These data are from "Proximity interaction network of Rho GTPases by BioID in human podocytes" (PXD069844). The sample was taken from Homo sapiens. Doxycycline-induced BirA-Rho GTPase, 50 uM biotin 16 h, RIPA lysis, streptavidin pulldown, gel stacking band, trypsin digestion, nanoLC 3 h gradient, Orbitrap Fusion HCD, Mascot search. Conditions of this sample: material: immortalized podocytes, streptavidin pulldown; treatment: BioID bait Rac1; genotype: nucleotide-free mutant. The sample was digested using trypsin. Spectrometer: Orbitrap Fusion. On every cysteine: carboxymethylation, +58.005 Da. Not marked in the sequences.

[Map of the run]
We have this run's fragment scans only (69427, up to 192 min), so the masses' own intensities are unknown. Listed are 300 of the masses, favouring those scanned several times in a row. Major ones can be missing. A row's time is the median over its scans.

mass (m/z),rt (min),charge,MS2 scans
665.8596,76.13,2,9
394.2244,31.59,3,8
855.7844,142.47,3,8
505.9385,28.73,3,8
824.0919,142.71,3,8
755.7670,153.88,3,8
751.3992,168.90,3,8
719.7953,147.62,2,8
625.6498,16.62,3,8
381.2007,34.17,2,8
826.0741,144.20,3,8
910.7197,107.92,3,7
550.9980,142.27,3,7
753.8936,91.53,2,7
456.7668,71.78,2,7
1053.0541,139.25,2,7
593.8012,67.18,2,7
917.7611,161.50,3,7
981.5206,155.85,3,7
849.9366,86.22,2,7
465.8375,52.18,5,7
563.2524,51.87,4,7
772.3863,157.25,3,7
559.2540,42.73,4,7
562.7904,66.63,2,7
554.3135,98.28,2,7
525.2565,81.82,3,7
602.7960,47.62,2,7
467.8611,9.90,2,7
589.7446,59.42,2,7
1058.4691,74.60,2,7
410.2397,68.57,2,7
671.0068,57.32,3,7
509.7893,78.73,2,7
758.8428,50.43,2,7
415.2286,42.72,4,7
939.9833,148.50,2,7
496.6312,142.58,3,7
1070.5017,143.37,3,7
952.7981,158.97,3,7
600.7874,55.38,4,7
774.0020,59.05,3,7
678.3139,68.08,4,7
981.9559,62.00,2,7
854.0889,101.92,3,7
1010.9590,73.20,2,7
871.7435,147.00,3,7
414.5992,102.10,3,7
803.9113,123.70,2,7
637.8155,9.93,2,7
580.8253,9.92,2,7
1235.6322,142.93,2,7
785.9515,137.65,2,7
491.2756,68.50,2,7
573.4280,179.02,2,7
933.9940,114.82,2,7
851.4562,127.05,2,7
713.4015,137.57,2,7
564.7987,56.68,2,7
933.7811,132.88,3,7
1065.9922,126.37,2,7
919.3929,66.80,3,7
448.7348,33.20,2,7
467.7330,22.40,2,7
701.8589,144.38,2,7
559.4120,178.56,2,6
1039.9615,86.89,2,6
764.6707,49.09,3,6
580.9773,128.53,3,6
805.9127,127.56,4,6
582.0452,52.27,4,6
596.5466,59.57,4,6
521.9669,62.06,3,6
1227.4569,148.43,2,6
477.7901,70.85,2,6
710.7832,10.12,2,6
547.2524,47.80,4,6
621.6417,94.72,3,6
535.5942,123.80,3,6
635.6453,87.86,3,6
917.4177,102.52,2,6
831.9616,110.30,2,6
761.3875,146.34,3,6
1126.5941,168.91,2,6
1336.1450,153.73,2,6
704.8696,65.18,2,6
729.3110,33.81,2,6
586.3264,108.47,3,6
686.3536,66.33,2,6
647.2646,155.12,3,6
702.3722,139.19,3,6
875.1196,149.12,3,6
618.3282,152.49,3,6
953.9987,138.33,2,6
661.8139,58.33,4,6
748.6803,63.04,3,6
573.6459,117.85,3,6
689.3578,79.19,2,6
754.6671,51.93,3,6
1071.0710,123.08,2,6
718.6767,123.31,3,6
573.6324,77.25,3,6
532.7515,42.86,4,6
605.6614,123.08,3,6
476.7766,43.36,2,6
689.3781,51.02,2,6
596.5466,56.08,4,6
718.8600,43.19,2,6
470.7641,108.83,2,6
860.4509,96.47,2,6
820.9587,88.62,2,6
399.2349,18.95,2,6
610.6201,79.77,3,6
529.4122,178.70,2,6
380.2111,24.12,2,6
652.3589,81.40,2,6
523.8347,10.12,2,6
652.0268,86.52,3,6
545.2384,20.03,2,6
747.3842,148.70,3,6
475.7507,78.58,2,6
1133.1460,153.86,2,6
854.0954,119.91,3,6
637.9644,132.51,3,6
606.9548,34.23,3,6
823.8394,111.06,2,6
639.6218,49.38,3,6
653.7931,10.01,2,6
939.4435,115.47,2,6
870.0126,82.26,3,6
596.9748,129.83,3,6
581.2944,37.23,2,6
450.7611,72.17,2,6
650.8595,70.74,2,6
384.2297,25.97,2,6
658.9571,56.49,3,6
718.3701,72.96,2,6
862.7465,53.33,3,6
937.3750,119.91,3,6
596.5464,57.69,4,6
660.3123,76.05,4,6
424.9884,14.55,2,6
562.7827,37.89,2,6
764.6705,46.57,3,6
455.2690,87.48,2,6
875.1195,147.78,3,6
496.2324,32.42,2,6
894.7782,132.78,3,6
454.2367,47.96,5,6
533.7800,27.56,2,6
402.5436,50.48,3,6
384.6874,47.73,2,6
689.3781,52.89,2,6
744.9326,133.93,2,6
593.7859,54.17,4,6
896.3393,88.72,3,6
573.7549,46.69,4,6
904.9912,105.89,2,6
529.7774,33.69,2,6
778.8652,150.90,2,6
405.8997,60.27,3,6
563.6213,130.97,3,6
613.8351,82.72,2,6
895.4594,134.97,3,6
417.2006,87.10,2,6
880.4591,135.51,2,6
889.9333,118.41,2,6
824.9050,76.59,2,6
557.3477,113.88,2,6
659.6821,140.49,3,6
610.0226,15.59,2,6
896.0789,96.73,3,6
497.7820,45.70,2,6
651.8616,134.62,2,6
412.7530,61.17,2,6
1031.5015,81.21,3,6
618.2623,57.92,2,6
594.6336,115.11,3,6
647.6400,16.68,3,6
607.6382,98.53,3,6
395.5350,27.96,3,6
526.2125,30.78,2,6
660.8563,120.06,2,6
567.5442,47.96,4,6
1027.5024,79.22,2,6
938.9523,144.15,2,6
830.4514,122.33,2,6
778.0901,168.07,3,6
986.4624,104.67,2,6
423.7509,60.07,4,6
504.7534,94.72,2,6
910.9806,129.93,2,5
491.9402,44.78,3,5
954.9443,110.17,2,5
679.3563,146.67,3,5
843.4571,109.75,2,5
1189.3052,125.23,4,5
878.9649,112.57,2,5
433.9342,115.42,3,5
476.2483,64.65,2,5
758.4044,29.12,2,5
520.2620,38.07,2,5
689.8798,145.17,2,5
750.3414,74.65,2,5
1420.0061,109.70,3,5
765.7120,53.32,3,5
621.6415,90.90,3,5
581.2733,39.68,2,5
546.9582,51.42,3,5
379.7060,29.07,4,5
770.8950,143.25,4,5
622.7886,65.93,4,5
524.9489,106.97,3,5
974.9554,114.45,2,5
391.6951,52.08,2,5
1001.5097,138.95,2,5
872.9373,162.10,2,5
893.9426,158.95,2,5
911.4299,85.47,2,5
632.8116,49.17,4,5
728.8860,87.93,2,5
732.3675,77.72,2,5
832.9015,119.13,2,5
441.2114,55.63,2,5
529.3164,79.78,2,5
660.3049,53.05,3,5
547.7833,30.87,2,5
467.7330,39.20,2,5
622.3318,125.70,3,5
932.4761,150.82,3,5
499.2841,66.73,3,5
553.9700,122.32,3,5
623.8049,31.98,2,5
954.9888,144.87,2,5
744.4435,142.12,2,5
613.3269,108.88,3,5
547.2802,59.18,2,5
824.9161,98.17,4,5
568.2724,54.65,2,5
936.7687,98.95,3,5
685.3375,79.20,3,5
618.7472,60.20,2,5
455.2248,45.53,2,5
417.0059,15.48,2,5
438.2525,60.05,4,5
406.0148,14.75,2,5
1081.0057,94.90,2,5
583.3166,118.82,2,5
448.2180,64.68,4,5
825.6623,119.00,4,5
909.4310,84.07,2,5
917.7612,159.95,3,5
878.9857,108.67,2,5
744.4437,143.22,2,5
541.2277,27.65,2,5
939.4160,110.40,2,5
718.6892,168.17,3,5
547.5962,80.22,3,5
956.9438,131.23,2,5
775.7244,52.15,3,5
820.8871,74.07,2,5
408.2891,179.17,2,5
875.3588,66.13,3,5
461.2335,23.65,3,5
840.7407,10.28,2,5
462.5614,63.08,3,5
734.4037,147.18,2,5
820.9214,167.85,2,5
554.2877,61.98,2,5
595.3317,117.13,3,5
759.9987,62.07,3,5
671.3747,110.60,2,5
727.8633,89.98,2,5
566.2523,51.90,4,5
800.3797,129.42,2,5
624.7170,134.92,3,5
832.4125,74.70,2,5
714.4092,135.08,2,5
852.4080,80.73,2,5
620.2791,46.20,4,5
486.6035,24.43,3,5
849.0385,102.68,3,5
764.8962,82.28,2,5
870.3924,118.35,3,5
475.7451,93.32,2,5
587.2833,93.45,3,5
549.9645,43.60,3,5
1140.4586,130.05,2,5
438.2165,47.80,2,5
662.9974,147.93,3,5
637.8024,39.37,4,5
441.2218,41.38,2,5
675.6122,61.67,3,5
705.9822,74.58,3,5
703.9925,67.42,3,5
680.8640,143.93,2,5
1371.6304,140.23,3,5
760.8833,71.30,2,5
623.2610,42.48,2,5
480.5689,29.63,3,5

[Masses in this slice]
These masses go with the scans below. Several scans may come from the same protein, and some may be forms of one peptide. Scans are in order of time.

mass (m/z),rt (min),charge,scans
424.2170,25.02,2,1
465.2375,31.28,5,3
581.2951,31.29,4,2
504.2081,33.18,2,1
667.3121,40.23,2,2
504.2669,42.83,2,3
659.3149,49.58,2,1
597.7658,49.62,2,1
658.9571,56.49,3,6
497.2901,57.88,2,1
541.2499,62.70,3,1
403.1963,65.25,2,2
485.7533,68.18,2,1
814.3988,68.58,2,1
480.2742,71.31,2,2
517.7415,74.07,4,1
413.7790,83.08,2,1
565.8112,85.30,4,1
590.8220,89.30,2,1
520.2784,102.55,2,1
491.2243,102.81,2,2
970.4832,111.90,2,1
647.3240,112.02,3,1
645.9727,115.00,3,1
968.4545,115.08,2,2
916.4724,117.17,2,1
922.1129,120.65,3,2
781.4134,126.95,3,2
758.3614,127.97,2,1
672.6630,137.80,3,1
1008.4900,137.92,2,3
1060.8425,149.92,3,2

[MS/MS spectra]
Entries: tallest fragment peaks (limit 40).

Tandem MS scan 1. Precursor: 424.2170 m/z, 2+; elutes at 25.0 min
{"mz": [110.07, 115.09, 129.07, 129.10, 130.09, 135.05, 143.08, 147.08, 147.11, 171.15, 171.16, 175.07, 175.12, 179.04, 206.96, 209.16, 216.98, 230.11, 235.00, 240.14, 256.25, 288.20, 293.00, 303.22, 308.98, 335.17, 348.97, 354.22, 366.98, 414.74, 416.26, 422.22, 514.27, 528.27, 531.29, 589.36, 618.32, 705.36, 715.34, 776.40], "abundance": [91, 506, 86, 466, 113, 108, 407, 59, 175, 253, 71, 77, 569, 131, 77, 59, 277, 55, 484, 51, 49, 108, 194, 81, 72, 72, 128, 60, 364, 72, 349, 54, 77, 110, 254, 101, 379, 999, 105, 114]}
Labelled peaks:
- a2, 115.09
- b2, 143.08
- internal-SS-CO, 147.08
- internal-SS, 175.07
- y1, 175.12
- b3, 230.11
- y2, 288.20
- y3, 416.26
- y4-NH3, 514.27
- y4, 531.29
- y5, 618.32
- y6, 705.36
- y7, 776.40
Sequence: AASSDQLR
Conf.: very strong, 99%
From: Tight junction protein 2 (TJP2, Q9UDY2)

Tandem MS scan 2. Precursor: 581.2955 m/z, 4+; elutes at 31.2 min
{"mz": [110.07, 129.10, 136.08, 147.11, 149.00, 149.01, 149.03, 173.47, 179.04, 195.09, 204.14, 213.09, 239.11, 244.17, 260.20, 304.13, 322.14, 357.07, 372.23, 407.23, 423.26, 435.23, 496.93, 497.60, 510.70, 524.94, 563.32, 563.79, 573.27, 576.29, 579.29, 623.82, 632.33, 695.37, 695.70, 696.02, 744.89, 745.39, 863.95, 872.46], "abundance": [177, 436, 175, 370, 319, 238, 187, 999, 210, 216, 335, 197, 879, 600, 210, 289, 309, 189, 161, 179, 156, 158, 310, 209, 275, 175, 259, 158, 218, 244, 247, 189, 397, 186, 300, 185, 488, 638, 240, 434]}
Labelled peaks:
- Imm-H, 110.07
- y1-H2O, 129.10
- y1, 147.11
- b2, 239.11
- y3, 372.23
- y13+++, 496.93
- y10++, 563.79
- b5, 579.29
- y11-NH3++, 623.82
- y11++, 632.33
- y6, 695.37
- y13++, 744.89
- y13++ iso1, 745.39
- y16++, 872.46
Sequence: THKPDPGTPQHTSSRPPEPQK
Conf.: strong, 90%
From: Tight junction protein 2 (TJP2, Q9UDY2)

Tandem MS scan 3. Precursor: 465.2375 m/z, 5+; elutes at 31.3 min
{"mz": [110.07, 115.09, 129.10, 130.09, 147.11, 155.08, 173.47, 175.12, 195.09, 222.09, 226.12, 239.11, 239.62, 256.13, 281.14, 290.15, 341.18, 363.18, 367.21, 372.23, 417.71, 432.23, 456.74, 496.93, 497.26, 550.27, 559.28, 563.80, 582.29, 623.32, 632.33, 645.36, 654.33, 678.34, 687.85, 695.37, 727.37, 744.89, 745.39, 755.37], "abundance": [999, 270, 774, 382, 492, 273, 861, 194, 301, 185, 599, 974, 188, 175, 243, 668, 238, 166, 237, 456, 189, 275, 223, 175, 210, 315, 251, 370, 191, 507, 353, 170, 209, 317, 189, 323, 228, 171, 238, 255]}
Same neutral mass as scan 2, in a different charge state and at about the same time. Recurring here: scan 2's b2, y1, y3, y6, y10++, y11++, y13++ and y13+++.
Labelled peaks:
- Imm-H, 110.07
- y1-H2O, 129.10
- y1-NH3, 130.09
- y1, 147.11
- internal-PG, 155.08
- b6+++, 226.12
- b2, 239.11
- internal-PGT, 256.13
- b5-H2O++, 281.14
- b5++, 290.15
- internal-KPD, 341.18
- internal-PQH, 363.18
- b3, 367.21
- y3, 372.23
- b8++, 417.71
- y13+++, 496.93
- y10++, 563.80
- y11-H2O++, 623.32
- y11++, 632.33
- y6-NH3, 678.34
- y12-NH3++, 687.85
- y6, 695.37
- y13++, 744.89
- y13++ iso1, 745.39
Sequence: THKPDPGTPQHTSSRPPEPQK
Conf.: very strong, 99%
From: Tight junction protein 2 (TJP2, Q9UDY2)

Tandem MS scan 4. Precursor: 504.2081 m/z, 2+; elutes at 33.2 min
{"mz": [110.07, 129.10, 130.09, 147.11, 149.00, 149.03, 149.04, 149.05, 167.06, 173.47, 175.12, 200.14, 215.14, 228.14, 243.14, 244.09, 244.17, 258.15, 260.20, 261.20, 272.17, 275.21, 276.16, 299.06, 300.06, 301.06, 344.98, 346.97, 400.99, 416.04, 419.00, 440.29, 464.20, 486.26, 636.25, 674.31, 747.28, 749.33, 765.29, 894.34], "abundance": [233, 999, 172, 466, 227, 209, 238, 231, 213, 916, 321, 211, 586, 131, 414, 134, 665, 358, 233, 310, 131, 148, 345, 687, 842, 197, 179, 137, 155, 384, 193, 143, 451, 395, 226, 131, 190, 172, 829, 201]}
Labelled peaks:
- y1, 175.12
- a2, 215.14
- b2, 243.14
- y4, 464.20
- y6, 636.25
- y7-H2O, 747.28
- y7, 765.29
- y8, 894.34
Sequence: LEEGDGCAR
Conf.: very strong, 99%
From: Isoform 4 of Alpha-adducin (ADD1, P35611-4) (or a close relative)

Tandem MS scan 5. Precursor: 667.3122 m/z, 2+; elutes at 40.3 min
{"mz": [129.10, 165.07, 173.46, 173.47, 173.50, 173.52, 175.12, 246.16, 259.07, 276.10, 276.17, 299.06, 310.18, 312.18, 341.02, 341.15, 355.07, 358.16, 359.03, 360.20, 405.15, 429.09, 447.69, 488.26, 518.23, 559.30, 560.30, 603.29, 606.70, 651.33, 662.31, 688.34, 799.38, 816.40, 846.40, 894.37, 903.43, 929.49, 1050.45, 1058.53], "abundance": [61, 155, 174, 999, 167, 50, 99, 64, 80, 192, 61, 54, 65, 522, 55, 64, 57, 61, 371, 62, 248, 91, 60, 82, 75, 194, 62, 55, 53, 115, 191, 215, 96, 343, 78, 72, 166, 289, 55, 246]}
Labelled peaks:
- y1, 175.12
- y2, 246.16
- b2-NH3, 259.07
- b2, 276.10
- b3-CH4SO, 341.15
- y3, 360.20
- b3, 405.15
- y4, 488.26
- b4, 518.23
- y5, 559.30
- y6, 688.34
- y7-NH3, 799.38
- y7, 816.40
- y8, 929.49
- y9, 1058.53
Sequence: M[Oxidation]QELQEAQNAR
Conf.: very strong, 99%
From: Tight junction protein 2 (TJP2, Q9UDY2)

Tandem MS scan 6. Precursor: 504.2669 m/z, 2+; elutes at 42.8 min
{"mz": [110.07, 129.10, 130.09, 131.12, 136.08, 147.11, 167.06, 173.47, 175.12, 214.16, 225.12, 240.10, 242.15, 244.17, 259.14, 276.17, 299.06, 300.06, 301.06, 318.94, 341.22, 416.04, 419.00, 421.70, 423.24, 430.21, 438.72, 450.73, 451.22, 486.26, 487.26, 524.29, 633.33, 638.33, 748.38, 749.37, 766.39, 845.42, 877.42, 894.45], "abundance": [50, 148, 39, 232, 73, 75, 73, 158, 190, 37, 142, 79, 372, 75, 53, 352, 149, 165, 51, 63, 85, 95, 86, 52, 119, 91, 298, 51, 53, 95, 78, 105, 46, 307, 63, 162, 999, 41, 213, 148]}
Labelled peaks:
- y1, 175.12
- a2, 214.16
- b2-NH3, 225.12
- b2, 242.15
- y2-NH3, 259.14
- y2, 276.17
- y3, 423.24
- y7-H2O++, 438.72
- y4, 524.29
- y5, 638.33
- y6-H2O, 748.38
- y6-NH3, 749.37
- y6, 766.39
- y7-NH3, 877.42
- y7, 894.45
Sequence: IQQNTFTR
Conf.: very strong, 99%
From: Filamin-A (FLNA, P21333) (or a close relative)

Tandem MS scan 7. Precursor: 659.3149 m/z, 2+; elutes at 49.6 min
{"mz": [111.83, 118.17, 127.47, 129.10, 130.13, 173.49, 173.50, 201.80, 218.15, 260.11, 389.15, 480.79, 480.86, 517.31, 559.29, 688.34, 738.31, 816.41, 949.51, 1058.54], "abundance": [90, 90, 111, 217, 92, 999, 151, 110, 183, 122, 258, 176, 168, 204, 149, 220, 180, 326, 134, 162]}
Against scan 5, this peptide measures about 15.99 Da lighter. The peaks in common include that scan's y5, y6, y7 and y9. Moved by the same mass: scan 5's b2 to 260.11, b3 to 389.15.
Labelled peaks:
- b2, 260.11
- b3, 389.15
- y5, 559.29
- y6, 688.34
- y7, 816.41
- y9, 1058.54
Sequence: MQELQEAQNAR
Conf.: very strong, 99%
From: Tight junction protein 2 (TJP2, Q9UDY2)

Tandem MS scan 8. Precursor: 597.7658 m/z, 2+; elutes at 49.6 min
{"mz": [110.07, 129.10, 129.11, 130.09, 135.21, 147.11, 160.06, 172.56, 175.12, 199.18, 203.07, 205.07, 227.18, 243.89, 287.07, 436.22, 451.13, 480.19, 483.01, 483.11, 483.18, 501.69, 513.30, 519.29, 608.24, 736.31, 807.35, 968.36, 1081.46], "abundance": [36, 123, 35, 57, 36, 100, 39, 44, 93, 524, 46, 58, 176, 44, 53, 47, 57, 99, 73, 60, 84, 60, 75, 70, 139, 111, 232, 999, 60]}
Labelled peaks:
- Imm-R, 129.11
- y1, 175.12
- a2, 199.18
- b2, 227.18
- y4, 480.19
- y5, 608.24
- y6, 736.31
- y7, 807.35
- y8, 968.36
- y9, 1081.46
Sequence: IICAQQCSGR
Conf.: very strong, 99%
From: Epidermal growth factor receptor (EGFR, P00533)

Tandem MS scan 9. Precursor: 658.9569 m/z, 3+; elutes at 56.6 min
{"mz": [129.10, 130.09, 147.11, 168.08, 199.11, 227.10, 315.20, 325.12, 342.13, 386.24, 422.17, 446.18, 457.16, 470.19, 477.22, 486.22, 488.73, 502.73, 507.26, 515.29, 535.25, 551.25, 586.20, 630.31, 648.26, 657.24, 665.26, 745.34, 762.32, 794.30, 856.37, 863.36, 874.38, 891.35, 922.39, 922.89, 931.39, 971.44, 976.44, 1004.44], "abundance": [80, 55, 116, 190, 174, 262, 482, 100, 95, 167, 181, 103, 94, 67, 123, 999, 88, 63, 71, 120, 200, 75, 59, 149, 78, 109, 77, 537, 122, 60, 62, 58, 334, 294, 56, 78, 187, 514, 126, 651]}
Labelled peaks:
- y1-H2O, 129.10
- y1-NH3, 130.09
- y1, 147.11
- y3++, 199.11
- b3, 315.20
- b8, 863.36
Sequence: KVSGCSQDCQ[Deamidated]DLPVSYK isolated at M+1
Conf.: very weak, 15%
Close rivals: KVSGCSQDCQDLPVSYK isolated at M+2 - very weak, 10%
The extra dalton could be deamidation or an isotope peak.
From: Low-density lipoprotein receptor-related protein 1B (LRP1B, Q9NZR2), if the peptide is right

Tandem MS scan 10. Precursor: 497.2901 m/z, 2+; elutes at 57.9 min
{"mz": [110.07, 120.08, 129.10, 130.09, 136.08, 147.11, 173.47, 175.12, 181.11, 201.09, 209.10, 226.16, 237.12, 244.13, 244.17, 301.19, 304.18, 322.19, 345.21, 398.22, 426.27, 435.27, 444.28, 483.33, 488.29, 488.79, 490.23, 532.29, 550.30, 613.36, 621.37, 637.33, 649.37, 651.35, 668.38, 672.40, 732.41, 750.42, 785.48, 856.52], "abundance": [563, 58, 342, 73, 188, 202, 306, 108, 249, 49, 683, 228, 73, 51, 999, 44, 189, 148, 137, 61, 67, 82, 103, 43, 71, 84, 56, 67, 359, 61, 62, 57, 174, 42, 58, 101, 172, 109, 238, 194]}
Labelled peaks:
- Imm-H, 110.07
- y1-H2O, 129.10
- y1-NH3, 130.09
- y1, 147.11
- a2, 181.11
- b2, 209.10
- y2-H2O, 226.16
- y2, 244.17
- b3-H2O, 304.18
- b3, 322.19
- y3, 345.21
- y4-H2O, 426.27
- b4, 435.27
- y4, 444.28
- parent-H2O++, 488.29
- parent-H2O++ iso1, 488.79
- b5-H2O, 532.29
- b5, 550.30
- a6, 621.37
- b6, 649.37
- y6, 672.40
- b7-H2O, 732.41
- b7, 750.42
- y7, 785.48
- y8, 856.52
Sequence: HALLDVTPK
Conf.: very strong, 99%
From: Tight junction protein 2 (TJP2, Q9UDY2)

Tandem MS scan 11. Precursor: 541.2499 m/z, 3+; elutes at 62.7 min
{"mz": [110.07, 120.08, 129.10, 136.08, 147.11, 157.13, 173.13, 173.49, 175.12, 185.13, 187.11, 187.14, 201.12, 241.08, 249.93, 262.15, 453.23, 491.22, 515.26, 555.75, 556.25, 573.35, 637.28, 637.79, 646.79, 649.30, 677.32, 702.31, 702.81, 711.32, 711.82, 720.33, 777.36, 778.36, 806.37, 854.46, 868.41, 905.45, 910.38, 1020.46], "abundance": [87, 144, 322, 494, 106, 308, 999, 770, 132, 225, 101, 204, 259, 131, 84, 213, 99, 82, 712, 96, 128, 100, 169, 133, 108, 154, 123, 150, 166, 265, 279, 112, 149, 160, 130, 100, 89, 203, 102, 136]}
Labelled peaks:
- Imm-F, 120.08
- a2, 173.13
- y1, 175.12
- b2, 201.12
- y7++, 453.23
- y4, 515.26
- y10-H2O++, 637.79
- y10++, 646.79
- y11-H2O++, 702.31
- y11-H2O++ iso1, 702.81
- y11++, 711.32
- y11++ iso1, 711.82
- y6, 777.36
- y7, 905.45
Sequence: SLEEEEKFDPNER
Conf.: very strong, 99%
From: ATP-dependent RNA helicase DHX29 (DHX29, Q7Z478)

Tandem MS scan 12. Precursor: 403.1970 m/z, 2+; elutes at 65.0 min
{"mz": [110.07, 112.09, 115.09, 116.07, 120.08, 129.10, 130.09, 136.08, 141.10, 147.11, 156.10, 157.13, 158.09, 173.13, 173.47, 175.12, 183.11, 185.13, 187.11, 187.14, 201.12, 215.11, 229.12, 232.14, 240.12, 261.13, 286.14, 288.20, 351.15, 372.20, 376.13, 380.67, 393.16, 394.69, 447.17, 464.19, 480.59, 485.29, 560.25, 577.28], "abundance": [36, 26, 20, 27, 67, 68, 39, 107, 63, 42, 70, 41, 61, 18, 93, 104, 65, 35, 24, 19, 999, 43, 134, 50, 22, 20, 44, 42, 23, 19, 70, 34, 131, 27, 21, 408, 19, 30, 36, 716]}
Labelled peaks:
- Imm-R-NH3, 112.09
- internal-LA-CO, 157.13
- y1-NH3, 158.09
- y1, 175.12
- internal-LA, 185.13
- a2, 201.12
- y2-NH3, 215.11
- b2, 229.12
- y2, 232.14
- y3-NH3, 376.13
- y3, 393.16
- parent-NH3++, 394.69
- y4-NH3, 447.17
- y4, 464.19
- y5-NH3, 560.25
- y5, 577.28
Sequence: DILACGR
Conf.: very strong, 99%
From: Tight junction protein 2 (TJP2, Q9UDY2)

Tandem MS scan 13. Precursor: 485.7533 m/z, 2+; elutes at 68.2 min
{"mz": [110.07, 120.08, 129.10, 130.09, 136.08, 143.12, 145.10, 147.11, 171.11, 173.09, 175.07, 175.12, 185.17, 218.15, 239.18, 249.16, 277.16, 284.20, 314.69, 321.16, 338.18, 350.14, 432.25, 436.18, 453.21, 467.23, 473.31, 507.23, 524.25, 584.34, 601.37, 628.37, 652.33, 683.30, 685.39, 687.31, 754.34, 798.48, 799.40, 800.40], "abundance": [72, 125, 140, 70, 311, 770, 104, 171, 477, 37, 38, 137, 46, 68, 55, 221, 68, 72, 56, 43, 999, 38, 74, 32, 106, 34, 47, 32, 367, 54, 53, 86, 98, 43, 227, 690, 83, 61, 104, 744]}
Labelled peaks:
- Imm-Y, 136.08
- a2, 143.12
- b2, 171.11
- y1, 175.12
- internal-LY-CO, 249.16
- internal-LY, 277.16
- b3, 284.20
- y2-NH3, 321.16
- y2, 338.18
- internal-YAD, 350.14
- y3-NH3, 436.18
- y3, 453.21
- y4-NH3, 507.23
- y4, 524.25
- y5, 687.31
- y6, 800.40
Sequence: AVLYADYR
Conf.: very strong, 99%
From: Kin of IRRE-like protein 1 (KIRREL1, Q96J84)

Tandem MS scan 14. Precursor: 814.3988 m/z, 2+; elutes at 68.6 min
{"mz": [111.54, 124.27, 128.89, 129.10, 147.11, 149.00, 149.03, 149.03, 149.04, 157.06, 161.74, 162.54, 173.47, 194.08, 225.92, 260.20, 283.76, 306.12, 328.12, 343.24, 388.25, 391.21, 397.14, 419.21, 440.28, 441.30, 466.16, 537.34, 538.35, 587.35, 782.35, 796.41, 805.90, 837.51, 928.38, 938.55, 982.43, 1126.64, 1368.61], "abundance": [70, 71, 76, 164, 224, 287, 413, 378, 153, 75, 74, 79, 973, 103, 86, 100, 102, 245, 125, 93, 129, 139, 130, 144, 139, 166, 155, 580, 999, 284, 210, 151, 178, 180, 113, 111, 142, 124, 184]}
Labelled peaks:
- y1-H2O, 129.10
- y1, 147.11
- y2, 260.20
- b3, 328.12
- y3, 388.25
- b4-H2O, 397.14
- y5, 587.35
- parent-NH3++, 805.90
- y7, 837.51
- b9, 928.38
- y8, 938.55
- y10, 1126.64
- b13, 1368.61
Sequence: [Gln->pyro-Glu]-QDTSSSTTHLAQQLK
Conf.: very strong, 99%
From: Anillin (ANLN, Q9NQW6)

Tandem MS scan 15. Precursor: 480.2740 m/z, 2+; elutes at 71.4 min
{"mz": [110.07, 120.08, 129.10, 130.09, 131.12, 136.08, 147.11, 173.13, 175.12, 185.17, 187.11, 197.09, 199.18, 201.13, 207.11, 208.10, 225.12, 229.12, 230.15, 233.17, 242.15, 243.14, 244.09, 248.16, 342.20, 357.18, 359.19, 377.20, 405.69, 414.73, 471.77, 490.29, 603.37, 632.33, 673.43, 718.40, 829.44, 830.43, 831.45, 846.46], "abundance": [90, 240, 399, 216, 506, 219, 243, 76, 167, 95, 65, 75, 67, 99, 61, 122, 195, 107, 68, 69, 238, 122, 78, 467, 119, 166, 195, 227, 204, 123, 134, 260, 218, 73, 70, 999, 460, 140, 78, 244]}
Labelled peaks:
- y1-H2O, 129.10
- y1-NH3, 130.09
- y1, 147.11
- internal-DL-CO, 201.13
- b2-NH3, 225.12
- internal-DL, 229.12
- y2-H2O, 230.15
- b2, 242.15
- internal-LE, 243.14
- internal-QD, 244.09
- y2, 248.16
- internal-DLL, 342.20
- b3, 357.18
- y3-H2O, 359.19
- y3, 377.20
- y7-H2O++, 414.73
- y4, 490.29
- y5, 603.37
- y6, 718.40
- y7-NH3, 829.44
- y7, 846.46
Sequence: LQDLLETK
Conf.: very strong, 99%
From: Protein CIP2A (CIP2A, Q8TCG1)

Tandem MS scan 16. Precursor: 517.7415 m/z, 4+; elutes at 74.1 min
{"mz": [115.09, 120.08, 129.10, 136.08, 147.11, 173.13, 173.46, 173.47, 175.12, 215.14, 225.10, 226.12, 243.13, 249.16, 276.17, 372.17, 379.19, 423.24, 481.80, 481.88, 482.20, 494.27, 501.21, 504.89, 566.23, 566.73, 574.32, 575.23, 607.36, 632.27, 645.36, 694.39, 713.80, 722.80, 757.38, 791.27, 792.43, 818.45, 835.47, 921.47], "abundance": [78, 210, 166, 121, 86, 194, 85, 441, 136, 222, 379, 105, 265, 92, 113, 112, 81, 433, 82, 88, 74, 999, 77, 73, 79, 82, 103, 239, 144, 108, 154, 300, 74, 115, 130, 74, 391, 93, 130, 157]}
Labelled peaks:
- Imm-F, 120.08
- y1, 175.12
- b2, 225.10
- internal-PQ, 226.12
- y2, 276.17
- b3, 372.17
- y3, 423.24
- y4, 494.27
- b4, 501.21
- b9-H2O++, 566.23
- b9-NH3++, 566.73
- b9++, 575.23
- y5, 607.36
- y6, 694.39
- b12-NH3++, 722.80
- b6, 791.27
Sequence: SHFECEKETPQSLAFTR
Conf.: very strong, 99%
From: Tight junction protein 2 (TJP2, Q9UDY2)

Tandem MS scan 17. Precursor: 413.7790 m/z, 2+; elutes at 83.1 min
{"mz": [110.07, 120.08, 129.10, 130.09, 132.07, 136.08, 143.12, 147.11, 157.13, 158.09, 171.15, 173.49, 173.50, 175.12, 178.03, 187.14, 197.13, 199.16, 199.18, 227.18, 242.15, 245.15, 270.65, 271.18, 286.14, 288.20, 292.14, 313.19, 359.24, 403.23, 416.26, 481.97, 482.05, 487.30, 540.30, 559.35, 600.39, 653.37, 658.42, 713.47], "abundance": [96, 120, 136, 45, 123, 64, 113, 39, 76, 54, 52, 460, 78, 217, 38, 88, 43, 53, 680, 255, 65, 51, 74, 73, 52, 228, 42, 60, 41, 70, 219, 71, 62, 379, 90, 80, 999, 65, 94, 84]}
Labelled peaks:
- y1-NH3, 158.09
- y1, 175.12
- a2, 199.18
- b2, 227.18
- internal-LAG, 242.15
- y2-NH3, 271.18
- y2, 288.20
- internal-LAGA, 313.19
- y3, 359.24
- y4, 416.26
- y5, 487.30
- y6, 600.39
- y7, 713.47
Sequence: LILAGALR
Conf.: very strong, 99%
From: Phosphatidylinositol-3,5-bisphosphate 3-phosphatase MTMR2 (MTMR2, Q13614)

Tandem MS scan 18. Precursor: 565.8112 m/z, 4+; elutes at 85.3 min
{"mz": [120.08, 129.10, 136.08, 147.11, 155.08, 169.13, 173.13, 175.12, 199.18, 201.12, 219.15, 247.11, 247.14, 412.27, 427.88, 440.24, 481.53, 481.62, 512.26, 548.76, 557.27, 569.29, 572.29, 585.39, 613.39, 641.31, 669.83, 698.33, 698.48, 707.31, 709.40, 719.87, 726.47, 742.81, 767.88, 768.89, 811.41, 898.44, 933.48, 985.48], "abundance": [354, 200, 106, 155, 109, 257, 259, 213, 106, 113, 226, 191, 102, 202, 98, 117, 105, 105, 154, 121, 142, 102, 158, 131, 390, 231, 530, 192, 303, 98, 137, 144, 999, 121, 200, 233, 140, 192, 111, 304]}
Labelled peaks:
- Imm-F, 120.08
- internal-GP, 155.08
- internal-SL-CO, 173.13
- y1, 175.12
- internal-SL, 201.12
- a2, 219.15
- b2, 247.14
- b7++, 412.27
- y11+++, 427.88
- y3, 440.24
- y14+++, 512.26
- y9-NH3++, 548.76
- y9++, 557.27
- y4, 569.29
- a5, 585.39
- b5, 613.39
- y11++, 641.31
- y12++, 669.83
- y5, 698.33
- a6, 698.48
- b6, 726.47
- y14++, 767.88
- y6, 811.41
- y7, 898.44
- y8, 985.48
Sequence: FVRPILPVGPAQSSLEEQHR
Conf.: very strong, 99%
From: PH and SEC7 domain-containing protein 4 (PSD4, Q8NDX1)

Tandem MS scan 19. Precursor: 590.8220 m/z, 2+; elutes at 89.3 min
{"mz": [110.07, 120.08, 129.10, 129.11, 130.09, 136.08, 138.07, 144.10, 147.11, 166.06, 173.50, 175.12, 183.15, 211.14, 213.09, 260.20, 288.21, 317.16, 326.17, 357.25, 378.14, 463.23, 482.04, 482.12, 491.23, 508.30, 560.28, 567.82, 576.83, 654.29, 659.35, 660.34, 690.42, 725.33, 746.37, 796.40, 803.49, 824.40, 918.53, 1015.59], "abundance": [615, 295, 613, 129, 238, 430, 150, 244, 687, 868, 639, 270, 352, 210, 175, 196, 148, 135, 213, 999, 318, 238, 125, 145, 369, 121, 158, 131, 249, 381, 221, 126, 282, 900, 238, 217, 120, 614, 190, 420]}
Labelled peaks:
- Imm-H, 110.07
- y1-H2O, 129.10
- y1-NH3, 130.09
- Imm-Y, 136.08
- a1, 138.07
- y1, 147.11
- b1, 166.06
- internal-PI-CO, 183.15
- internal-PI, 211.14
- internal-PD, 213.09
- y2, 260.20
- internal-PDI, 326.17
- y3, 357.25
- b3, 378.14
- b4, 491.23
- y9++, 508.30
- internal-PDIYA, 560.28
- b5, 654.29
- internal-PDIYAV, 659.35
- y6, 690.42
- b6, 725.33
- a7, 796.40
- y7, 803.49
- b7, 824.40
- y8, 918.53
- y9, 1015.59
Sequence: [Formyl]-HPDIYAVPIK
Conf.: strong, 90%
From: Tight junction protein 2 (TJP2, Q9UDY2)

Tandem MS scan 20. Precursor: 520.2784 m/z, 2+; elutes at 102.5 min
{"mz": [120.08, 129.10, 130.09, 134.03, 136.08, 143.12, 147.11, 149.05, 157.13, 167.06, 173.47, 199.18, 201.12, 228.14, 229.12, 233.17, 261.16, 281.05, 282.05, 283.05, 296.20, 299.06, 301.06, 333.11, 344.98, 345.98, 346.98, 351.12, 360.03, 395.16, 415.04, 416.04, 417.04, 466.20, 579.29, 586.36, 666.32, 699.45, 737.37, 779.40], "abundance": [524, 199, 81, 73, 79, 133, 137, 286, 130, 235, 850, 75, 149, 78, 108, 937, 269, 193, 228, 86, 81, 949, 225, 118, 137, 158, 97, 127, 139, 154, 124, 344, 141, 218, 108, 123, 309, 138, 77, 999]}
Labelled peaks:
- Imm-F, 120.08
- y1-H2O, 129.10
- y1-NH3, 130.09
- y1, 147.11
- a2, 233.17
- b2, 261.16
- y3, 395.16
- y4, 466.20
- y5, 579.29
- y6, 666.32
- y7, 779.40
Sequence: FILSLASCK
Conf.: very strong, 99%
From: RNA cytidine acetyltransferase (NAT10, Q9H0A0)

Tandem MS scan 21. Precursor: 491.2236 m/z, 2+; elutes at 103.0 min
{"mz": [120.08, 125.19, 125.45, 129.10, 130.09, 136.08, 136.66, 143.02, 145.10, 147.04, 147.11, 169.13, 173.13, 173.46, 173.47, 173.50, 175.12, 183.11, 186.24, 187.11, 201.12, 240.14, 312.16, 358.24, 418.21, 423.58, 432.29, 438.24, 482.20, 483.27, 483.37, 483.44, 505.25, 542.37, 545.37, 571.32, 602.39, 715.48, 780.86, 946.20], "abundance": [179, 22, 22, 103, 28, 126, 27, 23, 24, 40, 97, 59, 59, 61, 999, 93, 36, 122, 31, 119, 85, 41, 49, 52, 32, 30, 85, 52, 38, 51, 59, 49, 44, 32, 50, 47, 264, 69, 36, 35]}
Labelled peaks: none
Sequence: unknown

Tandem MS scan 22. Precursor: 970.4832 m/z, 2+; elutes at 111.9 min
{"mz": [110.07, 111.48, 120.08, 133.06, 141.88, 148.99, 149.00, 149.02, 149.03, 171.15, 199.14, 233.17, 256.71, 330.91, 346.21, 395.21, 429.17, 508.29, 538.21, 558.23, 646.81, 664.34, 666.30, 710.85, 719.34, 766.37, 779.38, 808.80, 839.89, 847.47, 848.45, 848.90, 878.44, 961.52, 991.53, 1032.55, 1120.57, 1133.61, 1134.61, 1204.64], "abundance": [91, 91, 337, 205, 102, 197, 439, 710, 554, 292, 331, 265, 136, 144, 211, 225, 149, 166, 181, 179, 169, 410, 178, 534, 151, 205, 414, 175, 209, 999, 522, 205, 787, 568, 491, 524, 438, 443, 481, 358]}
Labelled peaks:
- Imm-F, 120.08
- a2, 171.15
- b2, 199.14
- b3, 346.21
- y3, 395.21
- y4, 508.29
- y7, 847.47
- y8, 961.52
- y9, 1032.55
- y10, 1133.61
- y10 iso1, 1134.61
- y11, 1204.64
Sequence: VVFTCQATANPEILGYR
Conf.: very strong, 99%
From: Kin of IRRE-like protein 1 (KIRREL1, Q96J84)

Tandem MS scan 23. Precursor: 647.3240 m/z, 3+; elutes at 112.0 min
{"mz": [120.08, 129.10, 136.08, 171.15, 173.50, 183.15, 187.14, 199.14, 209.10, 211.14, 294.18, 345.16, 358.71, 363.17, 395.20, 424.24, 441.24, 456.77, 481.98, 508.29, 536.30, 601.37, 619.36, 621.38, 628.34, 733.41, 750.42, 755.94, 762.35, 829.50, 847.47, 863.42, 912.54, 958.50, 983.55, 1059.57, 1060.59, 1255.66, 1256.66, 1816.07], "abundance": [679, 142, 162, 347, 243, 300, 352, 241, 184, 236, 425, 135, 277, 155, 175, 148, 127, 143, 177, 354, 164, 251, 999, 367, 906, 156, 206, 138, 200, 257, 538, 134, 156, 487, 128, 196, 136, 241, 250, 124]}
The same neutral mass as scan 22, at another charge and at about the same time. Recurring here: that scan's b2, y3, y4 and y7.
Labelled peaks:
- Imm-F, 120.08
- Imm-Y, 136.08
- a2, 171.15
- b2, 199.14
- y3, 395.20
- y7++, 424.24
- y4, 508.29
- y5, 621.38
- y6, 750.42
- y7, 847.47
Sequence: VVFTCQATANPEILGYR
Conf.: strong, 90%
From: Kin of IRRE-like protein 1 (KIRREL1, Q96J84)

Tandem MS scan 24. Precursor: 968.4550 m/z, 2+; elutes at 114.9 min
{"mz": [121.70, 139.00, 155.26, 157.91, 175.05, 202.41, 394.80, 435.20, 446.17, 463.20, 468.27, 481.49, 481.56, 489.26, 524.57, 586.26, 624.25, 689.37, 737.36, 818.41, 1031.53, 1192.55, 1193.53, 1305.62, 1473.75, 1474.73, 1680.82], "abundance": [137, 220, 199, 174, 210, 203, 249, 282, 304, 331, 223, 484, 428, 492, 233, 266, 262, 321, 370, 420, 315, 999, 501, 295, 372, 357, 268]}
Labelled peaks:
- a4, 435.20
- b4-NH3, 446.17
- b4, 463.20
- y3, 489.26
- y5, 689.37
- y12++, 737.36
- y6, 818.41
- y8, 1031.53
- y9, 1192.55
- y10, 1305.62
Sequence: FSNNPALCNVESIQWR
Conf.: strong, 90%
From: Epidermal growth factor receptor (EGFR, P00533)

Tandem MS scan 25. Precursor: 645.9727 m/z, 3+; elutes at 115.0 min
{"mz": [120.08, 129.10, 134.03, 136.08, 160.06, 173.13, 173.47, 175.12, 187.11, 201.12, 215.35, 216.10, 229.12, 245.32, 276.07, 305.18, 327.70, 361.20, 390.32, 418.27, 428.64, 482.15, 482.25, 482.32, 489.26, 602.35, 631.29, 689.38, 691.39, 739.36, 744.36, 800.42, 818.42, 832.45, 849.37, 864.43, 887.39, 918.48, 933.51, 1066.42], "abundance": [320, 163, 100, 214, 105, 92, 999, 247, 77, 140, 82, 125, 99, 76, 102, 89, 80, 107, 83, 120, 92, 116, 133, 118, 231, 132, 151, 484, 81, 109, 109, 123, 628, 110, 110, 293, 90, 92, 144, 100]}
Same neutral mass as scan 24, in a different charge state and at about the same time. Recurring here: scan 24's y3, y5 and y6.
Labelled peaks:
- Imm-F, 120.08
- y1, 175.12
- y2, 361.20
- y3, 489.26
- y4, 602.35
- b6, 631.29
- y5, 689.38
- b7, 744.36
- y6-H2O, 800.42
- y6, 818.42
Sequence: FSNNPALCNVESIQWR
Conf.: very strong, 99%
From: Epidermal growth factor receptor (EGFR, P00533)

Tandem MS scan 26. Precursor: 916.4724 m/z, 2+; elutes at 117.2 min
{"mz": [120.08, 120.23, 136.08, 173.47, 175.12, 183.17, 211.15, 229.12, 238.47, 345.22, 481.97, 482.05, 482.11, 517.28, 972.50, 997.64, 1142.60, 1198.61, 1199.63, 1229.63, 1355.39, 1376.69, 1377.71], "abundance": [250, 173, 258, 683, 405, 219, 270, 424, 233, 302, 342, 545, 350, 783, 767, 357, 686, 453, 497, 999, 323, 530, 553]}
Labelled peaks:
- Imm-F, 120.08
- y1, 175.12
- b2, 229.12
- y3, 345.22
- y5, 517.28
- y7, 972.50
- y9, 1142.60
- y10, 1229.63
- y11, 1376.69
Sequence: LDVQFSGLTK[Biotin]GDAVR
Conf.: strong, 90%
From: Filamin-A (FLNA, P21333)

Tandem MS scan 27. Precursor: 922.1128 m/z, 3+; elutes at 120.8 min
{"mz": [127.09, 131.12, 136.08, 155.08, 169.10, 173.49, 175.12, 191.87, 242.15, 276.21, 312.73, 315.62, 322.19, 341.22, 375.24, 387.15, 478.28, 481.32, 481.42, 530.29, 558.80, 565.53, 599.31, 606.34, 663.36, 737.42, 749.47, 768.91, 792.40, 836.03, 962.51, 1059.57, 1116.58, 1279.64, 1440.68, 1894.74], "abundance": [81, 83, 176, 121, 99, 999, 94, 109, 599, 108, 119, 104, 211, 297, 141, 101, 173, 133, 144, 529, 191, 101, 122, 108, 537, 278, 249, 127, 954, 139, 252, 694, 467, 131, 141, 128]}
Labelled peaks:
- internal-GP-CO, 127.09
- Imm-Y, 136.08
- internal-GP, 155.08
- internal-PA, 169.10
- y1, 175.12
- b2, 242.15
- y2, 322.19
- b3, 341.22
- y4, 478.28
- y10++, 530.29
- y11++, 558.80
- y5, 606.34
- y6, 663.36
- b7, 737.42
- y7, 792.40
- y9, 962.51
- y10, 1059.57
- y11, 1116.58
- y12, 1279.64
- y13, 1440.68
Sequence: LQVEPAVDTSGVQCYGPGIEGQGVFR
Conf.: very strong, 99%
From: Filamin-A (FLNA, P21333)

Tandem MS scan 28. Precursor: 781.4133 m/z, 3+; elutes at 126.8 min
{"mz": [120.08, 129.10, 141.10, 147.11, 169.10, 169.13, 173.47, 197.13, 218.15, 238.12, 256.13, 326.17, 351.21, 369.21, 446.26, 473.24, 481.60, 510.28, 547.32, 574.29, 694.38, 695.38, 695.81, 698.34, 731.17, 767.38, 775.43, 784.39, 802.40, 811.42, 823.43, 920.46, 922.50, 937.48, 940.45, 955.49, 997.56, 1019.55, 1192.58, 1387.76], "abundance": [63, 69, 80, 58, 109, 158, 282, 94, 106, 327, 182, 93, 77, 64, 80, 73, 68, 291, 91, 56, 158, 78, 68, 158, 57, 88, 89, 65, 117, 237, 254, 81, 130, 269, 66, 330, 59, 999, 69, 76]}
Labelled peaks:
- Imm-F, 120.08
- y1-H2O, 129.10
- internal-PA-CO, 141.10
- y1, 147.11
- internal-PA, 169.10
- internal-VP-CO, 169.13
- internal-VP, 197.13
- y2, 218.15
- internal-PAS-H2O, 238.12
- internal-PAS, 256.13
- internal-PVE, 326.17
- y4, 446.26
- y9++, 510.28
- y5, 547.32
- y6, 694.38
- y7, 823.43
- y8, 922.50
- b11-H2O, 937.48
- b11, 955.49
- y9, 1019.55
- y13, 1387.76
Sequence: ASGPGLNTTGVPASLPVEFTIDAK
Conf.: strong, 90%
From: Filamin-A (FLNA, P21333)

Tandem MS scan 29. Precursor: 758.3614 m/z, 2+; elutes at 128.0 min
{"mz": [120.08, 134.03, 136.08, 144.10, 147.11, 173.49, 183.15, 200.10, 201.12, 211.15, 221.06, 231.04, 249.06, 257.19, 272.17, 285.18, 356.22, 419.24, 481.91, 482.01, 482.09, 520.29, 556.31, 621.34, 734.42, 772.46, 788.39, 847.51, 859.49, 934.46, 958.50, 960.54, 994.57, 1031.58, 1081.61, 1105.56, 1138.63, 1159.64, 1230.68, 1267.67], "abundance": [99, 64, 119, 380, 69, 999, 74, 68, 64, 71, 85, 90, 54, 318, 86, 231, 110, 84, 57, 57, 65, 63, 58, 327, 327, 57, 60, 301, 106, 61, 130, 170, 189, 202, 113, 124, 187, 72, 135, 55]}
Labelled peaks:
- Imm-F, 120.08
- a1, 134.03
- a2, 221.06
- b2-H2O, 231.04
- b2, 249.06
- y2, 272.17
- y3, 419.24
- y4, 520.29
- y5, 621.34
- y6, 734.42
- y7, 847.51
- y8, 994.57
- y9, 1081.61
- y10, 1138.63
- y11, 1267.67
Sequence: CSEGSFLLTTFPR
Conf.: very strong, 99%
From: Non-POU domain-containing octamer-binding protein (NONO, Q15233)

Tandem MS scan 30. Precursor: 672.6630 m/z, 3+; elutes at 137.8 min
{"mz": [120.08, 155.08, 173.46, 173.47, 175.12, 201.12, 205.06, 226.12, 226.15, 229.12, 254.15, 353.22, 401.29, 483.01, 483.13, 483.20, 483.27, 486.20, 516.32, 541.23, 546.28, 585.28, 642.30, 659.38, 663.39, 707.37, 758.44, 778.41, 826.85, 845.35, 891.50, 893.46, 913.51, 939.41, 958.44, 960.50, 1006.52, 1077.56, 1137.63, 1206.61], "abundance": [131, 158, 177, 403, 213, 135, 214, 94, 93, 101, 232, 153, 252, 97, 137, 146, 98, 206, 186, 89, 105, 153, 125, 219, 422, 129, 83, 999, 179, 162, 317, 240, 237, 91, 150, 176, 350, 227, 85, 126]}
Labelled peaks:
- Imm-F, 120.08
- internal-PG, 155.08
- y1, 175.12
- internal-DI-CO, 201.12
- a2, 205.06
- internal-APG, 226.12
- internal-DI, 229.12
- internal-PGV, 254.15
- internal-PGVV, 353.22
- y3, 401.29
- b5, 486.20
- y4, 516.32
- b6, 585.28
- b7, 642.30
- y5, 663.39
- y6, 778.41
- y7, 891.50
- y8, 1006.52
- y9, 1077.56
- y10, 1206.61
Sequence: CAPGVVGPAEADIDFDIIR
Conf.: very strong, 99%
From: Filamin-A (FLNA, P21333)

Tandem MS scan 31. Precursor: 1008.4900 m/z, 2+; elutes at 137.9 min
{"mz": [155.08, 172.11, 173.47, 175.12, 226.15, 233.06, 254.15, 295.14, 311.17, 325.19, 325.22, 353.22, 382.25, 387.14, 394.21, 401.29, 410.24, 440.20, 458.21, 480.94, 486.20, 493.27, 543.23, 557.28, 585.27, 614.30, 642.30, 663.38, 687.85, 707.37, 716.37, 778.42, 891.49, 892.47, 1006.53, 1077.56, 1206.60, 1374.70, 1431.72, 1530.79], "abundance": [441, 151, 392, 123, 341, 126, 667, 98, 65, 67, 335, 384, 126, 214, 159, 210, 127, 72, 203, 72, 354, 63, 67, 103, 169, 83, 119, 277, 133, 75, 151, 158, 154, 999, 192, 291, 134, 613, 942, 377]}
Same neutral mass as scan 30, in a different charge state and at about the same time. Shared peaks include that scan's y1, y3, y5, y6, y7, y8, y9 and y10.
Labelled peaks:
- internal-PG, 155.08
- y1, 175.12
- b2, 233.06
- internal-PGV, 254.15
- internal-PGVV, 353.22
- b4, 387.14
- y3, 401.29
- internal-PGVVG, 410.24
- a5, 458.21
- b5, 486.20
- a6, 557.28
- b6, 585.27
- a7, 614.30
- b7, 642.30
- y5, 663.38
- y12++, 687.85
- y13++, 716.37
- y6, 778.42
- y7, 891.49
- y17++, 892.47
- y8, 1006.53
- y9, 1077.56
- y10, 1206.60
- y12, 1374.70
- y13, 1431.72
- y14, 1530.79
Sequence: CAPGVVGPAEADIDFDIIR
Conf.: very strong, 99%
From: Filamin-A (FLNA, P21333)

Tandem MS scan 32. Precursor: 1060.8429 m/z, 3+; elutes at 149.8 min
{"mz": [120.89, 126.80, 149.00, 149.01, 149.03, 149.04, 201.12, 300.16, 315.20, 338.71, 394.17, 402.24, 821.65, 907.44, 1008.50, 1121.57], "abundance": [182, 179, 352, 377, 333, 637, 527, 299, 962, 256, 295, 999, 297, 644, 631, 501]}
Labelled peaks:
- b2, 201.12
- internal-IEG, 300.16
- y3, 315.20
- y4, 402.24
- y8, 907.44
- y9, 1008.50
- y10, 1121.57
Sequence: SLVQDAPLSDCTETIEGLELTEQTFSPAK
Conf.: weak, 60%
From: Isoform 4 of Alpha-adducin (ADD1, P35611-4), if the peptide is right

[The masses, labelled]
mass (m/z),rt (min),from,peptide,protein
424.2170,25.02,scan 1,AASSDQLR,TJP2
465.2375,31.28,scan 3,THKPDPGTPQHTSSRPPEPQK,TJP2
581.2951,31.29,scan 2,THKPDPGTPQHTSSRPPEPQK,TJP2
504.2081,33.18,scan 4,LEEGDGCAR,ADD1 (or a close relative)
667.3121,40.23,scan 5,M[Oxidation]QELQEAQNAR,TJP2
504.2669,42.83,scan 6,IQQNTFTR,FLNA (or a close relative)
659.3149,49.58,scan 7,MQELQEAQNAR,TJP2
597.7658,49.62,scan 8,IICAQQCSGR,EGFR
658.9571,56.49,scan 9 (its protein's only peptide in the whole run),KVSGCSQDCQ[Deamidated]DLPVSYK isolated at M+1 (only a guess),"LRP1B, if the peptide is right (rests on one peptide)"
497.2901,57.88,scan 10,HALLDVTPK,TJP2
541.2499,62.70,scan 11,SLEEEEKFDPNER,DHX29
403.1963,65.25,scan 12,DILACGR,TJP2
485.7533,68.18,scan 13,AVLYADYR,KIRREL1
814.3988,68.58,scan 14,[Gln->pyro-Glu]-QDTSSSTTHLAQQLK,ANLN
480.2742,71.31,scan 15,LQDLLETK,CIP2A
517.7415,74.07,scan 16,SHFECEKETPQSLAFTR,TJP2
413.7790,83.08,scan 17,LILAGALR,MTMR2
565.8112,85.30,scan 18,FVRPILPVGPAQSSLEEQHR,PSD4
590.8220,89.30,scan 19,[Formyl]-HPDIYAVPIK,TJP2
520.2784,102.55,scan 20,FILSLASCK,NAT10
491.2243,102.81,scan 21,not assigned,-
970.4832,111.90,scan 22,VVFTCQATANPEILGYR,KIRREL1
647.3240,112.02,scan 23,VVFTCQATANPEILGYR,KIRREL1
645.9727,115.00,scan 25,FSNNPALCNVESIQWR,EGFR
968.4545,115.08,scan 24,FSNNPALCNVESIQWR,EGFR
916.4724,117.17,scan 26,LDVQFSGLTK[Biotin]GDAVR,FLNA
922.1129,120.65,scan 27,LQVEPAVDTSGVQCYGPGIEGQGVFR,FLNA
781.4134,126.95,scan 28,ASGPGLNTTGVPASLPVEFTIDAK,FLNA
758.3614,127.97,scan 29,CSEGSFLLTTFPR,NONO
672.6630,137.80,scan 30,CAPGVVGPAEADIDFDIIR,FLNA
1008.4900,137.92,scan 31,CAPGVVGPAEADIDFDIIR,FLNA
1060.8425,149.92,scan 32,SLVQDAPLSDCTETIEGLELTEQTFSPAK (uncertain),"ADD1, if the peptide is right"

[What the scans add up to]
- Scans 1, 2, 3, 5, 7, 10, 12, 16 and 19: 7 peptides of Tight junction protein 2 (TJP2, Q9UDY2). These scans cover residues 597-603, 611-627, 788-796, 976-983, 1097-1107 and 1114-1144 of its 1190 residues.
- Scans 6, 26, 27, 28, 30 and 31: 5 peptides of Filamin-A (FLNA, P21333). These scans cover residues 44-51, 810-828, 907-921, 1247-1272 and 1550-1573 of its 2647 residues. 1 of the peptides could also come from a close relative.
- Scans 8, 24 and 25: 2 peptides of Epidermal growth factor receptor (EGFR, P00533). These scans cover residues 150-165 and 213-222 of its 1210 residues.
- Scans 13, 22 and 23: 2 peptides of Kin of IRRE-like protein 1 (KIRREL1, Q96J84). These scans cover residues 240-256 and 619-626 of its 757 residues.